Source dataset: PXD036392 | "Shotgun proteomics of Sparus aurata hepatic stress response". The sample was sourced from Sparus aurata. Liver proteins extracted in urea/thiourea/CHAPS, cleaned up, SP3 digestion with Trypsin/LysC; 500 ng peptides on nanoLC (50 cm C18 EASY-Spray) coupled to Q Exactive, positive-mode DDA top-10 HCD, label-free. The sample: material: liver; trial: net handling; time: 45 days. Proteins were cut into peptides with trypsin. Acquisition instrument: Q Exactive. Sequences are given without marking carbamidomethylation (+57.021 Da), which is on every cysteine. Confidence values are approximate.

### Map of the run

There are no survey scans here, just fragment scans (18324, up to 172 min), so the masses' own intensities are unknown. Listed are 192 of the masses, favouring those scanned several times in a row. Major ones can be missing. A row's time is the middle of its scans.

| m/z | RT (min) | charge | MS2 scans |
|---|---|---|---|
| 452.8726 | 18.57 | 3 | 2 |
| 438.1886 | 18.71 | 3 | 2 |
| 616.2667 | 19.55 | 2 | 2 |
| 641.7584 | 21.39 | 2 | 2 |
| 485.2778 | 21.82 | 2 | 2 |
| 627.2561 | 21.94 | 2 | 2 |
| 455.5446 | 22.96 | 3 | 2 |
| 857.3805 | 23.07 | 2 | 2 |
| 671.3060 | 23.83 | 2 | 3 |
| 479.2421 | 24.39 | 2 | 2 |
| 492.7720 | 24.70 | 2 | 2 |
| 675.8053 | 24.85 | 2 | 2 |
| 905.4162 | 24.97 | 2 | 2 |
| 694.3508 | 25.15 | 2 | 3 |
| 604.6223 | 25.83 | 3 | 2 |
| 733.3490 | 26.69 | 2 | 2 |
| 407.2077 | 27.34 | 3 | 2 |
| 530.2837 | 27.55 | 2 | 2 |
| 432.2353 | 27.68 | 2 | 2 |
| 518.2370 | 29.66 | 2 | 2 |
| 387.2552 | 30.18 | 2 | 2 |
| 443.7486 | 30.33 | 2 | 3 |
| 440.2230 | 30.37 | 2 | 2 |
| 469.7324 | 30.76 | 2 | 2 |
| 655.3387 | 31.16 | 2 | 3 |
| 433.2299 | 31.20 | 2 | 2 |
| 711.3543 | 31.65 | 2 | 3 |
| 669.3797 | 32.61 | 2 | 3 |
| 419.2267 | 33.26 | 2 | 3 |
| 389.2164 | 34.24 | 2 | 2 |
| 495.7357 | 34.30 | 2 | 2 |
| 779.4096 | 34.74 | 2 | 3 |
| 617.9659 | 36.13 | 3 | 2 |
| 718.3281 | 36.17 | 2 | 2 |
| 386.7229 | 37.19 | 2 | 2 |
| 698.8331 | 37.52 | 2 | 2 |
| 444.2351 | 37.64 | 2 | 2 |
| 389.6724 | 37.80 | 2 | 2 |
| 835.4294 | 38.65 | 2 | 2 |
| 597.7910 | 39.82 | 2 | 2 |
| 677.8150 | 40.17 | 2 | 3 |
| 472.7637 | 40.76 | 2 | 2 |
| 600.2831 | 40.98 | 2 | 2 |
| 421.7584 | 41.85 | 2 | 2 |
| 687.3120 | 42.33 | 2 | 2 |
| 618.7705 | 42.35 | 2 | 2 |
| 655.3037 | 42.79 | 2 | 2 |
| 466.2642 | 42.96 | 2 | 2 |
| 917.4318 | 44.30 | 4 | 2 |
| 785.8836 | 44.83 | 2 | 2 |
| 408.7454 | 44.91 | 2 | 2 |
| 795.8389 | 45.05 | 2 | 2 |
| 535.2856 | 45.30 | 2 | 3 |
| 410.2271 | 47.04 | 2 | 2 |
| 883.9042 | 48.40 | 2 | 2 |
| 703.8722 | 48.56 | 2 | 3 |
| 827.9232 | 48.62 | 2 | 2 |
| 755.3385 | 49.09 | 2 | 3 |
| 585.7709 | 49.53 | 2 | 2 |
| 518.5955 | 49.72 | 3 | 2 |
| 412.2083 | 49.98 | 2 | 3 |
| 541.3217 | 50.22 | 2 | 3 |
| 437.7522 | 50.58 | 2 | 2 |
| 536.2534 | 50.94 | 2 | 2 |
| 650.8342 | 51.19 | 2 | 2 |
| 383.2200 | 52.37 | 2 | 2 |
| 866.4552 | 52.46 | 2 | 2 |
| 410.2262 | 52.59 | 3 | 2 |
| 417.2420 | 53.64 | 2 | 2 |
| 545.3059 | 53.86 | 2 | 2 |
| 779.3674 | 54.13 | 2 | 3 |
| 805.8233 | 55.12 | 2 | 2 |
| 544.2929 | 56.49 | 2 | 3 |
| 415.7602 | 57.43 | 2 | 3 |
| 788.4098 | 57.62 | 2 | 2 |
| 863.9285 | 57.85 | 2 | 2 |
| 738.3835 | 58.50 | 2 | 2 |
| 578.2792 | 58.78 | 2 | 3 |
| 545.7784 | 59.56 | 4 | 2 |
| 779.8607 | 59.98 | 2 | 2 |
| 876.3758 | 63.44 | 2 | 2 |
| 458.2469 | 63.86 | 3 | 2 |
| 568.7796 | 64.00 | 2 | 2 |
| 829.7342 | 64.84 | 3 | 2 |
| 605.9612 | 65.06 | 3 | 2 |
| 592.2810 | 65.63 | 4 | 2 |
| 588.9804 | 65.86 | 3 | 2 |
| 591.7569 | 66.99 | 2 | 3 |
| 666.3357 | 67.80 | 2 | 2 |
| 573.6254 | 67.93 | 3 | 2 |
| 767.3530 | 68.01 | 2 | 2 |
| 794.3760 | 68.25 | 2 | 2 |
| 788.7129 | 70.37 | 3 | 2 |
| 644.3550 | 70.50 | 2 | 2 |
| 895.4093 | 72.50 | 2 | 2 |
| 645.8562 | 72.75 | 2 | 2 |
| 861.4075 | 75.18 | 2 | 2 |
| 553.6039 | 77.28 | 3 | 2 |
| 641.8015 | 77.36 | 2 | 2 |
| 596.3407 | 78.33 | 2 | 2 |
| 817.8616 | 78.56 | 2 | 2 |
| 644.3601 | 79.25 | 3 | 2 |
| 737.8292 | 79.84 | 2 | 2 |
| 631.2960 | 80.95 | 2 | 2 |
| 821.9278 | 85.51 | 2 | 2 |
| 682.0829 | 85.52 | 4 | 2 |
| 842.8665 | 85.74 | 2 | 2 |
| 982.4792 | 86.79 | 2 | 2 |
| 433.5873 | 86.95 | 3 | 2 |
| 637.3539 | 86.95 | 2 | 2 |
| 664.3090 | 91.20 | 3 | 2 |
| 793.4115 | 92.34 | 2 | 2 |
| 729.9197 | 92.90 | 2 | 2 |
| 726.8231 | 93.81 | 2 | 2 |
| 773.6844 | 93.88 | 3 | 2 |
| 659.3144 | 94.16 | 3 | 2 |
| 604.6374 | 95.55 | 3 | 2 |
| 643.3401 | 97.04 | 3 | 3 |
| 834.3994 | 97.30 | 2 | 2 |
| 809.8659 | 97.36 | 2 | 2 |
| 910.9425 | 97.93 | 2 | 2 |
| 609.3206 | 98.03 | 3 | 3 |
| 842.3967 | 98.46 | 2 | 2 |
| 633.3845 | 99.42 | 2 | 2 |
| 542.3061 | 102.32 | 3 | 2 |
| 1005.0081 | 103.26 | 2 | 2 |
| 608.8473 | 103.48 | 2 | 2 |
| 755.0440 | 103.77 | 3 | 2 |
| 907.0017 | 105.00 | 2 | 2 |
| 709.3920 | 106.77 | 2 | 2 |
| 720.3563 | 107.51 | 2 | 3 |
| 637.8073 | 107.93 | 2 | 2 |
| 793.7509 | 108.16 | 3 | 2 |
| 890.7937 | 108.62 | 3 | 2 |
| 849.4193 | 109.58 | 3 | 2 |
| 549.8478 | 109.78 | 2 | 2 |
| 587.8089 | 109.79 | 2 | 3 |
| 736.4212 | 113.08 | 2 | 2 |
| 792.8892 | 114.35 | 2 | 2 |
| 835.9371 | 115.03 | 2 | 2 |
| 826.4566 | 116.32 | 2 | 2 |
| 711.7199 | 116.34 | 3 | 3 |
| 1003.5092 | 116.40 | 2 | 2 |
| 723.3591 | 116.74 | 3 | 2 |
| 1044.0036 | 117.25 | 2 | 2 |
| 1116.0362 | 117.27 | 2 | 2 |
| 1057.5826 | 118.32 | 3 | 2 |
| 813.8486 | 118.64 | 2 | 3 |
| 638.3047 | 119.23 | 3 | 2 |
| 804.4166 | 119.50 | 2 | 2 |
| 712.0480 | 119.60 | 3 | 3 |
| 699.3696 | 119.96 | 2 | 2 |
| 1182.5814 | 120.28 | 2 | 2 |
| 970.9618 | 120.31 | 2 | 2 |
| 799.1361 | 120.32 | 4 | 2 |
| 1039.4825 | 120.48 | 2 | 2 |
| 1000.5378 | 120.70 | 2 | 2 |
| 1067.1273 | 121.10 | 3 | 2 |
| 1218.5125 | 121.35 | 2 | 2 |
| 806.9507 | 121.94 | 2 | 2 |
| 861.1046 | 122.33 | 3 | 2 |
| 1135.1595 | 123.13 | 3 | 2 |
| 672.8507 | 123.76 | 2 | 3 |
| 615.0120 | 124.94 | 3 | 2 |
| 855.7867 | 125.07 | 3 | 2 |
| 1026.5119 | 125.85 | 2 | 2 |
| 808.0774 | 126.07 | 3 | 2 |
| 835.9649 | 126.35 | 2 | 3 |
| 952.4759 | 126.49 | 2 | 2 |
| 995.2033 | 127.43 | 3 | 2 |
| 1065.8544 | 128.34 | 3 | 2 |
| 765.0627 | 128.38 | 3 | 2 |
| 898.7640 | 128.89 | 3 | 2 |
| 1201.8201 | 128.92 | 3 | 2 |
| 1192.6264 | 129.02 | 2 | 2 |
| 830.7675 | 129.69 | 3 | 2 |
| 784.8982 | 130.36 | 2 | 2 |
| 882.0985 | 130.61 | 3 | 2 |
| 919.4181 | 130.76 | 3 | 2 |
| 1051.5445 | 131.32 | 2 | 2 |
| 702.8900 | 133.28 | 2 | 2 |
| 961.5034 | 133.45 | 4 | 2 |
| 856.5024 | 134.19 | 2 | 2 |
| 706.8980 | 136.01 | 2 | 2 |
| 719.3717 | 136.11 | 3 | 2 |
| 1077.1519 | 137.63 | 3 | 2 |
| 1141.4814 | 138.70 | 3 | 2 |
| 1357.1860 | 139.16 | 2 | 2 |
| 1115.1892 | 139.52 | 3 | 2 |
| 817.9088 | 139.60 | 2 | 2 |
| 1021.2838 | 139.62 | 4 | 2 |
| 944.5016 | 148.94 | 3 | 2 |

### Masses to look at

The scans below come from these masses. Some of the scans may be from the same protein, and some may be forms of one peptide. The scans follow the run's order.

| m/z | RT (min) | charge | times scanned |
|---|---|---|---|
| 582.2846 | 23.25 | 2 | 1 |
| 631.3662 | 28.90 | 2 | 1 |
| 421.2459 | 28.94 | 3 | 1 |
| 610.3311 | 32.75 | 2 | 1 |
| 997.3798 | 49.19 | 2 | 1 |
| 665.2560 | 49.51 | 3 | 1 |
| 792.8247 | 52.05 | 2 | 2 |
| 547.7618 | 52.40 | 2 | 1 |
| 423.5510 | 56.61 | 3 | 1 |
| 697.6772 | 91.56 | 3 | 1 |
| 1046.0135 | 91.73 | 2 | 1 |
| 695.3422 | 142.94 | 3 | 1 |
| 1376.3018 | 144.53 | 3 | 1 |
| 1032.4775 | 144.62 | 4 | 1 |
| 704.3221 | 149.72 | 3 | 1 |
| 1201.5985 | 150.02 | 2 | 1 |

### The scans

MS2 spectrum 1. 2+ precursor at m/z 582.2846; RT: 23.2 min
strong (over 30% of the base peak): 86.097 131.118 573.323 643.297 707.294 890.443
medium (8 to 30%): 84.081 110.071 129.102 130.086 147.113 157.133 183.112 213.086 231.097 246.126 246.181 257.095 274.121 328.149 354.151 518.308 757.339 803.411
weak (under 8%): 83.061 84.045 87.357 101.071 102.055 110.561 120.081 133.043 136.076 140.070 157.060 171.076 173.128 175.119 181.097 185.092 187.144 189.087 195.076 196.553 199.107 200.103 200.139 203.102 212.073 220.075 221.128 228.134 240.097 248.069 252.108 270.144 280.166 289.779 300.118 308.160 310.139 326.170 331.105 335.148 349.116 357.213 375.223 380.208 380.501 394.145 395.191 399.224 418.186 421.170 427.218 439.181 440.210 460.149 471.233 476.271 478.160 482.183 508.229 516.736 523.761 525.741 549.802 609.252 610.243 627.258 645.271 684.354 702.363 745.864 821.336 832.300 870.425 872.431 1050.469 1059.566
Fragment ions:
- immonium L/I, 86.097
- y5, 573.323
- y8, 890.443
- b2, 274.121
- a2, 246.126
- immonium K-NH3, 84.081
- y1-H2O, 129.102
- y1, 147.113
- y7, 803.411
- internal TEP, 328.149
- y2, 246.181
- y1-NH3, 130.086
- immonium C(cam), 133.043
- immonium E, 102.055
- internal TEP-H2O, 310.139
- internal PTEV, 427.218
- immonium E-H2O, 84.045
- y9++, 525.741
- y9-H2O++, 516.736
- y3, 375.223
- y9, 1050.469
- y8-H2O, 872.431
- y3-H2O, 357.213
- y6, 702.363
- internal CST-H2O, 331.105
- y6-H2O, 684.354
- y4, 476.271
- internal CSTE, 478.160
- internal CST, 349.116
Potential peptides:
  LCSTEPTEVK (prob. 0.99)
From: Twinfilin-1 (TWF1, A0A671YCK4)
Probable co-eluting peptide: ETLNPQM(ox)CR (2+, m/z 582.76): y1 175.119, b2 231.097, y2 335.148, y3 482.183, y4 610.243, y5 707.294, y6 821.336

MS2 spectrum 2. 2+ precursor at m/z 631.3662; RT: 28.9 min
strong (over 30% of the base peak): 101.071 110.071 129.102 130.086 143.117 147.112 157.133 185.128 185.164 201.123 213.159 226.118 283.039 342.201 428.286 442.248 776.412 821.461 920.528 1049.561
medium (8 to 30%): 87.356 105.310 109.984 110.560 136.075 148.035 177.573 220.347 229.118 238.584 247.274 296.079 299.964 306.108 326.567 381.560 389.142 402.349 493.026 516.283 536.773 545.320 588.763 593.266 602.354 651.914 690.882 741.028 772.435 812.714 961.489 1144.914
Fragment ions:
- a2, 185.164
- b2, 213.159
- y1, 147.112
- y1-H2O, 129.102
- immonium H, 110.071
- y8, 821.461
- y4, 428.286
- y1-NH3, 130.086
- y9, 920.528
- b3, 342.201
- y2-NH3, 201.123
- y10, 1049.561
- y10-H2O++, 516.283
Potential peptides:
  IVEVAANHPLAK (prob. 0.90)
From: AB hydrolase-1 domain-containing protein (A0A671WL38)

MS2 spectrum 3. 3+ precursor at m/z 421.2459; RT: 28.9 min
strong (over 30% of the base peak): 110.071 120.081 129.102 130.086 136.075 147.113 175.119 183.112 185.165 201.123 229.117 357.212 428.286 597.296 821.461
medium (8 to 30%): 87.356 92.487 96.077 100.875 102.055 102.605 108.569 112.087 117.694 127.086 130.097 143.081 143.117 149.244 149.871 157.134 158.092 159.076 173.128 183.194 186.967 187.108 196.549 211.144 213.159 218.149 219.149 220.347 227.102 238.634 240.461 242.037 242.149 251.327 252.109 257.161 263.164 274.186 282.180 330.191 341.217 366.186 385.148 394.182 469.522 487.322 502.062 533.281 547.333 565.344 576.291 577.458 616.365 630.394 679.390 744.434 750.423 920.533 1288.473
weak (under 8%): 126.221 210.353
Same neutral mass as scan 2, in a different charge state and at about the same time. Recurring here: that scan's b2, y1, y4, y8 and y9.
Fragment ions:
- a2, 185.165
- y2-NH3, 201.123
- y1-H2O, 129.102
- y4, 428.286
- y8, 821.461
- y1, 147.113
- immonium H, 110.071
- y1-NH3, 130.086
- y2, 218.149
- immonium E, 102.055
- b2, 213.159
- y7, 750.423
- internal PLA, 282.180
- y6, 679.390
- internal AANH, 394.182
- internal VAA, 242.149
- y9, 920.533
- y5, 565.344
Potential peptides:
  IVEVAANHPLAK (prob. 0.99)
From: AB hydrolase-1 domain-containing protein (A0A671WL38)

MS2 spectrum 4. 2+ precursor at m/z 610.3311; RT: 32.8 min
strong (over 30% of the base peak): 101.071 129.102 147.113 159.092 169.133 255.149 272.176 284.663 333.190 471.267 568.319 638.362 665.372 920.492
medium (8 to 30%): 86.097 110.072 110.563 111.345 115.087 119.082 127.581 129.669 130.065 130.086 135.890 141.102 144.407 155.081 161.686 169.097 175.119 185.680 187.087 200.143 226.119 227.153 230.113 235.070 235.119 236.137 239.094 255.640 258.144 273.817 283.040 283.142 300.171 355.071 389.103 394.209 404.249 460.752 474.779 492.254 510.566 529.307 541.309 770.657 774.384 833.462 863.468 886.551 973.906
Fragment ions:
- a2, 272.176
- immonium W, 159.092
- y6, 638.362
- y9, 920.492
- immonium Q, 101.071
- y1, 147.113
- y1-H2O, 129.102
- immonium L/I, 86.097
- y8, 863.468
- y9++, 460.752
- y5, 541.309
- y1-NH3, 130.086
- y4, 404.249
- internal SAV, 258.144
- internal GPQ, 283.142
- internal PHSAV, 492.254
- immonium H, 110.072
- b2, 300.171
Potential peptides:
  WLGPQPHSAVK (prob. 0.99)
From: Glutathione S-transferase kappa (gstk1, A0A671WAQ9)

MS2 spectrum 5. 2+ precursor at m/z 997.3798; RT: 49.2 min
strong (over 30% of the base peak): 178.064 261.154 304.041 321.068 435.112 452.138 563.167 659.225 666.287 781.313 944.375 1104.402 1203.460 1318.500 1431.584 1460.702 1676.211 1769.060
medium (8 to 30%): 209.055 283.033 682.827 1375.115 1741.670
Fragment ions:
- y9, 1104.402
- y11, 1318.500
- y6, 666.287
- b2, 321.068
- b4, 563.167
- y7, 781.313
- b3, 435.112
- y8, 944.375
- b5-NH3, 659.225
- y12, 1431.584
- y2, 261.154
Potential peptides:
  CCNQLDVCYDTCGSNK (prob. 0.99)
From: Group XIIB secretory phospholipase A2-like protein (PLA2G12B, A0A671TP37)

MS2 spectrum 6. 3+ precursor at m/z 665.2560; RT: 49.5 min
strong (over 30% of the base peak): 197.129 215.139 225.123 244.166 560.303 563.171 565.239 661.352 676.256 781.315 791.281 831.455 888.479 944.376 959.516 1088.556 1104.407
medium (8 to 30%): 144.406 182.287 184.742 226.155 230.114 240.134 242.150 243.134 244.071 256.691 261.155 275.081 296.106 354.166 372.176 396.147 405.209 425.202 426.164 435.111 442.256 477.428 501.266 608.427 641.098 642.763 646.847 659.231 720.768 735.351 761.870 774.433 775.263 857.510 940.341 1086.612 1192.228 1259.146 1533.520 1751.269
Same neutral mass as scan 5, in a different charge state and at about the same time. Shared peaks include scan 5's b3, b4, y2, y7, y8 and y9.
Fragment ions:
- y8, 944.376
- b4, 563.171
- b6, 791.281
- y7, 781.315
- y5, 565.239
- y9, 1104.407
- b5, 676.256
- y2, 261.155
- b3, 435.111
- b5-NH3, 659.231
- y4, 405.209
Potential peptides:
  CCNQLDVCYDTCGSNK (prob. 0.99)
From: Group XIIB secretory phospholipase A2-like protein (PLA2G12B, A0A671TP37)

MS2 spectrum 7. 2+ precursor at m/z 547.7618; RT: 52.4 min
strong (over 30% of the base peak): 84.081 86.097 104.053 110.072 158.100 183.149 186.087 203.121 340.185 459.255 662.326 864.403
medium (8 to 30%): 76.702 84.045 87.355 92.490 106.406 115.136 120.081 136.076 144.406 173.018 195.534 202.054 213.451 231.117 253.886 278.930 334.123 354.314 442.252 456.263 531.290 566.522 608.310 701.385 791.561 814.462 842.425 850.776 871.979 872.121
Fragment ions:
- a2, 203.121
- y7, 864.403
- immonium M, 104.053
- y5, 662.326
- y4, 531.290
- internal AMM, 334.123
- immonium E-H2O, 84.045
- b2, 231.117
Potential peptides:
  MVAMMVQER (prob. 0.90)
From: aldehyde dehydrogenase (NAD(+)) (ALDH7A1, A0A671URL5)

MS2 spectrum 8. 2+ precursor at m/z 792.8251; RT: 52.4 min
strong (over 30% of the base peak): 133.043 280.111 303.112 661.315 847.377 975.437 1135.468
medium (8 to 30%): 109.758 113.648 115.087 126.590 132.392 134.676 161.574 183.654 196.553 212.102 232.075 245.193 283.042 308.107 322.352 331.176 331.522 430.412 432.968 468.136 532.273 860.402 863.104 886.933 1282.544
Fragment ions:
- immonium C(cam), 133.043
- y7, 847.377
- y9, 1135.468
- b3, 303.112
- internal CF-CO, 280.111
- y8, 975.437
- y5, 661.315
- y10, 1282.544
- y4, 532.273
- internal CF, 308.107
- internal CFC, 468.136
- internal AC, 232.075
- a2, 115.087
Potential peptides:
  AACFCQGEERDEL (prob. 0.99)
From: Group XIIB secretory phospholipase A2-like protein (PLA2G12B, A0A671TP37)

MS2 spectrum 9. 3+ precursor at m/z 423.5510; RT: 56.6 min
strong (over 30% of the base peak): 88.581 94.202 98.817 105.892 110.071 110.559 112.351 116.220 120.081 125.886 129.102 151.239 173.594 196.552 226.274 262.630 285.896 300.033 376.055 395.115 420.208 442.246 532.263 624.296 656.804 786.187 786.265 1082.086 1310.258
Fragment ions:
- immonium F, 120.081
- b5, 532.263
- y4, 420.208
- y6, 624.296
- y1-H2O, 129.102
Potential peptides:
  RGFGNIGFDTGK (prob. 0.90)
From: Fibrinogen beta chain (fgb, A0A671UJ46)

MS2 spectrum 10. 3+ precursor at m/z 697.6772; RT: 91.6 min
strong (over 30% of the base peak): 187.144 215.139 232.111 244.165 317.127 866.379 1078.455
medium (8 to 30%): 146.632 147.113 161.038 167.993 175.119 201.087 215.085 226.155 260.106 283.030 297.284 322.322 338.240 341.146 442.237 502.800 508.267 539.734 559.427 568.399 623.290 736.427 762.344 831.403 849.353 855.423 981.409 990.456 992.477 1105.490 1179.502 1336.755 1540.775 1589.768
Fragment ions:
- a2, 232.111
- y2, 244.165
- b3, 317.127
- b2, 260.106
- y2-H2O, 226.155
- y1, 147.113
- y16++, 831.403
- y8, 855.423
- y9, 992.477
Potential peptides:
  CVGIAEIDGAIHNPDGIDPK (prob. 0.90)
From: glutamate dehydrogenase [NAD(P)(+)] (GLUD2, A0A671YX47)

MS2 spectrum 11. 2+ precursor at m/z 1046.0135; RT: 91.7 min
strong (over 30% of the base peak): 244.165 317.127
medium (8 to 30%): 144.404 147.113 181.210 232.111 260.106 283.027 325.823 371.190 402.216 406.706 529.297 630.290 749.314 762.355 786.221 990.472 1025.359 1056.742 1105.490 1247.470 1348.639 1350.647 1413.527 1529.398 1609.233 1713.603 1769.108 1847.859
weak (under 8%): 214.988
Same neutral mass as scan 10, in a different charge state and at about the same time. Shared peaks include that scan's b2, b3, y1 and y2.
Fragment ions:
- y2, 244.165
- b3, 317.127
- a2, 232.111
- b18, 1847.859
- b2, 260.106
- y5, 529.297
- b6, 630.290
- y13, 1348.639
- b13, 1350.647
- y1, 147.113
- internal GIAE, 371.190
Potential peptides:
  CVGIAEIDGAIHNPDGIDPK (prob. 0.90)
From: glutamate dehydrogenase [NAD(P)(+)] (GLUD2, A0A671YX47)

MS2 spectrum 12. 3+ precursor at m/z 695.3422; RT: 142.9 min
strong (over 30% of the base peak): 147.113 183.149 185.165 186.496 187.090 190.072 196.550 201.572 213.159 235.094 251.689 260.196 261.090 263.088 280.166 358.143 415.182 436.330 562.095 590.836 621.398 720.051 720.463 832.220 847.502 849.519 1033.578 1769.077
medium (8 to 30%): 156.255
Fragment ions:
- y2, 260.196
- y1, 147.113
- a2, 235.094
- y6, 720.463
- b2, 263.088
- internal MEP, 358.143
- y5, 621.398
Potential peptides:
  MMMEPLSVNDSEVFTIIK (prob. 0.90)
From: Serine hydroxymethyltransferase (SHMT1, A0A671WIA5)

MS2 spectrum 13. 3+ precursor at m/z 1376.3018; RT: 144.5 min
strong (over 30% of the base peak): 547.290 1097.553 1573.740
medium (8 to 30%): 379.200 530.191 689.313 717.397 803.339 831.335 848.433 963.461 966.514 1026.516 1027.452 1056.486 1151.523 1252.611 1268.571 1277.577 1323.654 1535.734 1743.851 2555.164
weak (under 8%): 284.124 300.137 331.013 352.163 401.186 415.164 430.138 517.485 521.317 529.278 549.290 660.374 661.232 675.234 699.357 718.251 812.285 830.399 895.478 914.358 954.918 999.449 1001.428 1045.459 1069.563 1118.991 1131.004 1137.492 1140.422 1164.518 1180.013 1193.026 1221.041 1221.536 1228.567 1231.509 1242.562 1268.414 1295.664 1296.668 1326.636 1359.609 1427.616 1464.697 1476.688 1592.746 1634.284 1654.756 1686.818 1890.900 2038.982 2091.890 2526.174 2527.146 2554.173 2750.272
Fragment ions:
- y5, 547.290
- y15, 1573.740
- b10, 1097.553
- b12, 1323.654
- y13++, 689.313
- y8, 848.433
- y11, 1151.523
- y7, 717.397
- b14, 1535.734
- y17, 1743.851
- b23 isotope, 2555.164
- y3, 379.200
- y9, 963.461
- internal PEGMD, 530.191
- b23++, 1277.577
- b9, 966.514
- b23-H2O++, 1268.571
- b5, 521.317
- b22++ isotope, 1221.536
- a10, 1069.563
- y6, 660.374
- y14, 1476.688
- y18, 1890.900
- internal PEG, 284.124
- y13-H2O, 1359.609
- b19++, 1045.459
- y5-H2O, 529.278
- internal PAM, 300.137
- b23, 2554.173
- internal PDGC, 430.138
- internal PEGM, 415.164
- b20++, 1118.991
- b18-H2O++, 954.918
- internal PRPGYQ, 699.357
- y16, 1686.818
- b15, 1592.746
- b25, 2750.272
- internal PAMT, 401.186
- internal PEGMDM, 661.232
- b22++, 1221.041
- internal FFG, 352.163
Potential peptides:
  APVPRPGYQMPEPDGCSSYFFGLPVPEGMDMGIPAMTK (prob. 0.99)
From: a variant or close relative of Group XIIB secretory phospholipase A2-like protein (PLA2G12B, A0A671TP37)

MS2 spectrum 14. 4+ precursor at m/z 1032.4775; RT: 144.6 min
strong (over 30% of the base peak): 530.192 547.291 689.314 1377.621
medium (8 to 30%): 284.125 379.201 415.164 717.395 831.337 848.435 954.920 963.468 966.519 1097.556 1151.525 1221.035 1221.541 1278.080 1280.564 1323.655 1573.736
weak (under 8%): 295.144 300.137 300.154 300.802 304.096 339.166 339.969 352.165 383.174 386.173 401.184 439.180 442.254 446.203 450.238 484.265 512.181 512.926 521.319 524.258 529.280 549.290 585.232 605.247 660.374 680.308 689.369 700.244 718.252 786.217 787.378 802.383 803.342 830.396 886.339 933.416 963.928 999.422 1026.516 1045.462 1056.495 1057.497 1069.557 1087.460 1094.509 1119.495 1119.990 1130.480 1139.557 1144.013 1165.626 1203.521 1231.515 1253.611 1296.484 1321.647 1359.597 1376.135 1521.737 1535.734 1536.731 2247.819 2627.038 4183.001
The same neutral mass as scan 13, at another charge and at about the same time. The peaks in common include scan 13's y5, y6, y7, y8, y9, y11, y13++ and y15.
Fragment ions:
- y5, 547.291
- y13, 1377.621
- y13++, 689.314
- internal PEGMD, 530.192
- internal PEG, 284.125
- y11, 1151.525
- y8, 848.435
- b10, 1097.556
- y15, 1573.736
- b12, 1323.655
- y7, 717.395
- b22++ isotope, 1221.541
- y9, 963.468
- b9, 966.519
- y12, 1280.564
- b22++, 1221.035
- y3, 379.201
- internal PEGM, 415.164
- b18-H2O++, 954.920
- internal PAMT, 401.184
- b19++, 1045.462
- y6, 660.374
- y5-H2O, 529.280
- internal PAM, 300.137
- y10, 1094.509
- a10, 1069.557
- b14 isotope, 1536.731
- b5, 521.319
- internal GMD, 304.096
- y4, 450.238
- b14, 1535.734
- b18++, 963.928
- internal FFG, 352.165
- y13-H2O++, 680.308
- y13-H2O, 1359.597
- internal FF, 295.144
- y15++, 787.378
- internal PEPD, 439.180
- internal PGYQ, 446.203
Potential peptides:
  APVPRPGYQMPEPDGCSSYFFGLPVPEGMDMGIPAMTK (prob. 0.99)
From: a variant or close relative of Group XIIB secretory phospholipase A2-like protein (PLA2G12B, A0A671TP37)

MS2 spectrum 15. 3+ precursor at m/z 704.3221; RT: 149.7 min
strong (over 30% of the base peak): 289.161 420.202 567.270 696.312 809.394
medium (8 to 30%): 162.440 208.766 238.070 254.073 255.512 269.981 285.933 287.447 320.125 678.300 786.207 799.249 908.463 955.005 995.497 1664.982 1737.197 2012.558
Fragment ions:
- y7, 809.394
- y5, 567.270
- y6, 696.312
- y3, 289.161
- y4, 420.202
- y9, 995.497
- y6-H2O, 678.300
- y8, 908.463
Potential peptides:
  GGFESVGGYFDSVLEFMGGR (prob. 0.90)
From: Group XIIB secretory phospholipase A2-like protein (PLA2G12B, A0A671TP37)

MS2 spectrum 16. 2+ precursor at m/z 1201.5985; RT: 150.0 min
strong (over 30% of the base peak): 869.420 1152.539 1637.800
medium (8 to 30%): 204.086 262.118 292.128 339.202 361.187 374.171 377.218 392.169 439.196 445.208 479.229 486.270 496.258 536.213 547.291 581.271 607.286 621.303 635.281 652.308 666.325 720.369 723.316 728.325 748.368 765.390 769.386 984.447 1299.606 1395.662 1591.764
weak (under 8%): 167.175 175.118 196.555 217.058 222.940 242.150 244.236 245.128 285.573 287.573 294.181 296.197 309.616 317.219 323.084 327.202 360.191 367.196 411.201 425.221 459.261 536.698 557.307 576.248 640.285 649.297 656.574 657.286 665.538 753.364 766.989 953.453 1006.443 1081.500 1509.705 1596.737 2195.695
Fragment ions:
- y7, 869.420
- y14, 1637.800
- y10, 1152.539
- y11, 1299.606
- internal PLQ, 339.202
- b7, 765.390
- b7-NH3, 748.368
- internal PLQF, 486.270
- internal PFEA, 445.208
- internal PFEAMF, 723.316
- internal FNV, 361.187
- y5-H2O, 607.286
- internal FN, 262.118
- y8, 984.447
- internal PFE, 374.171
- internal AGY, 292.128
- y4, 496.258
- y4-NH3, 479.229
- internal AGYF, 439.196
- b6, 666.325
- internal PFEAM, 576.248
- internal FP, 245.128
- b3, 242.150
- b6-NH3, 649.297
- y2, 294.181
- internal PADPFE, 657.286
- y3, 425.221
Potential peptides:
  LAGYFNVPLQFPADPFEAMFK (prob. 0.99)
From: Glutathione S-transferase kappa (gstk1, A0A671WAQ9)

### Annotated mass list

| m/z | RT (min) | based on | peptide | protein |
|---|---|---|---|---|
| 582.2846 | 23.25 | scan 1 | LCSTEPTEVK | TWF1 |
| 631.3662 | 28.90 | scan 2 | IVEVAANHPLAK | AB hydrolase-1 domain-containing protein (A0A671WL38) |
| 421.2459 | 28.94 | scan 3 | IVEVAANHPLAK | AB hydrolase-1 domain-containing protein (A0A671WL38) |
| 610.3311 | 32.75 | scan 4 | WLGPQPHSAVK | gstk1 |
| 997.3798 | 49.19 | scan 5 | CCNQLDVCYDTCGSNK | PLA2G12B |
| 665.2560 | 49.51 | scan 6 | CCNQLDVCYDTCGSNK | PLA2G12B |
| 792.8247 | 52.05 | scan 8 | AACFCQGEERDEL | PLA2G12B |
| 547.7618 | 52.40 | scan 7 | MVAMMVQER | ALDH7A1 |
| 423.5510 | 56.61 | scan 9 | RGFGNIGFDTGK | fgb |
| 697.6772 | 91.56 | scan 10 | CVGIAEIDGAIHNPDGIDPK | GLUD2 |
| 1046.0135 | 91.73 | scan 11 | CVGIAEIDGAIHNPDGIDPK | GLUD2 |
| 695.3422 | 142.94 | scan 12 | MMMEPLSVNDSEVFTIIK | SHMT1 |
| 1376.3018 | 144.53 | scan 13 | APVPRPGYQMPEPDGCSSYFFGLPVPEGMDMGIPAMTK | a variant or close relative of PLA2G12B |
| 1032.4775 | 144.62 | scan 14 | APVPRPGYQMPEPDGCSSYFFGLPVPEGMDMGIPAMTK | a variant or close relative of PLA2G12B |
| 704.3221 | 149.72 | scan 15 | GGFESVGGYFDSVLEFMGGR | PLA2G12B |
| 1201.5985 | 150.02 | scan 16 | LAGYFNVPLQFPADPFEAMFK | gstk1 |

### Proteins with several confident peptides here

- Scans 4 and 16: 2 peptides of Glutathione S-transferase kappa (gstk1, A0A671WAQ9). These scans cover residues 72-92 and 216-226 of its 227 residues.
- Scans 5, 6, 8, 13, 14 and 15: 4 peptides of Group XIIB secretory phospholipase A2-like protein (PLA2G12B, A0A671TP37) or of its close relatives.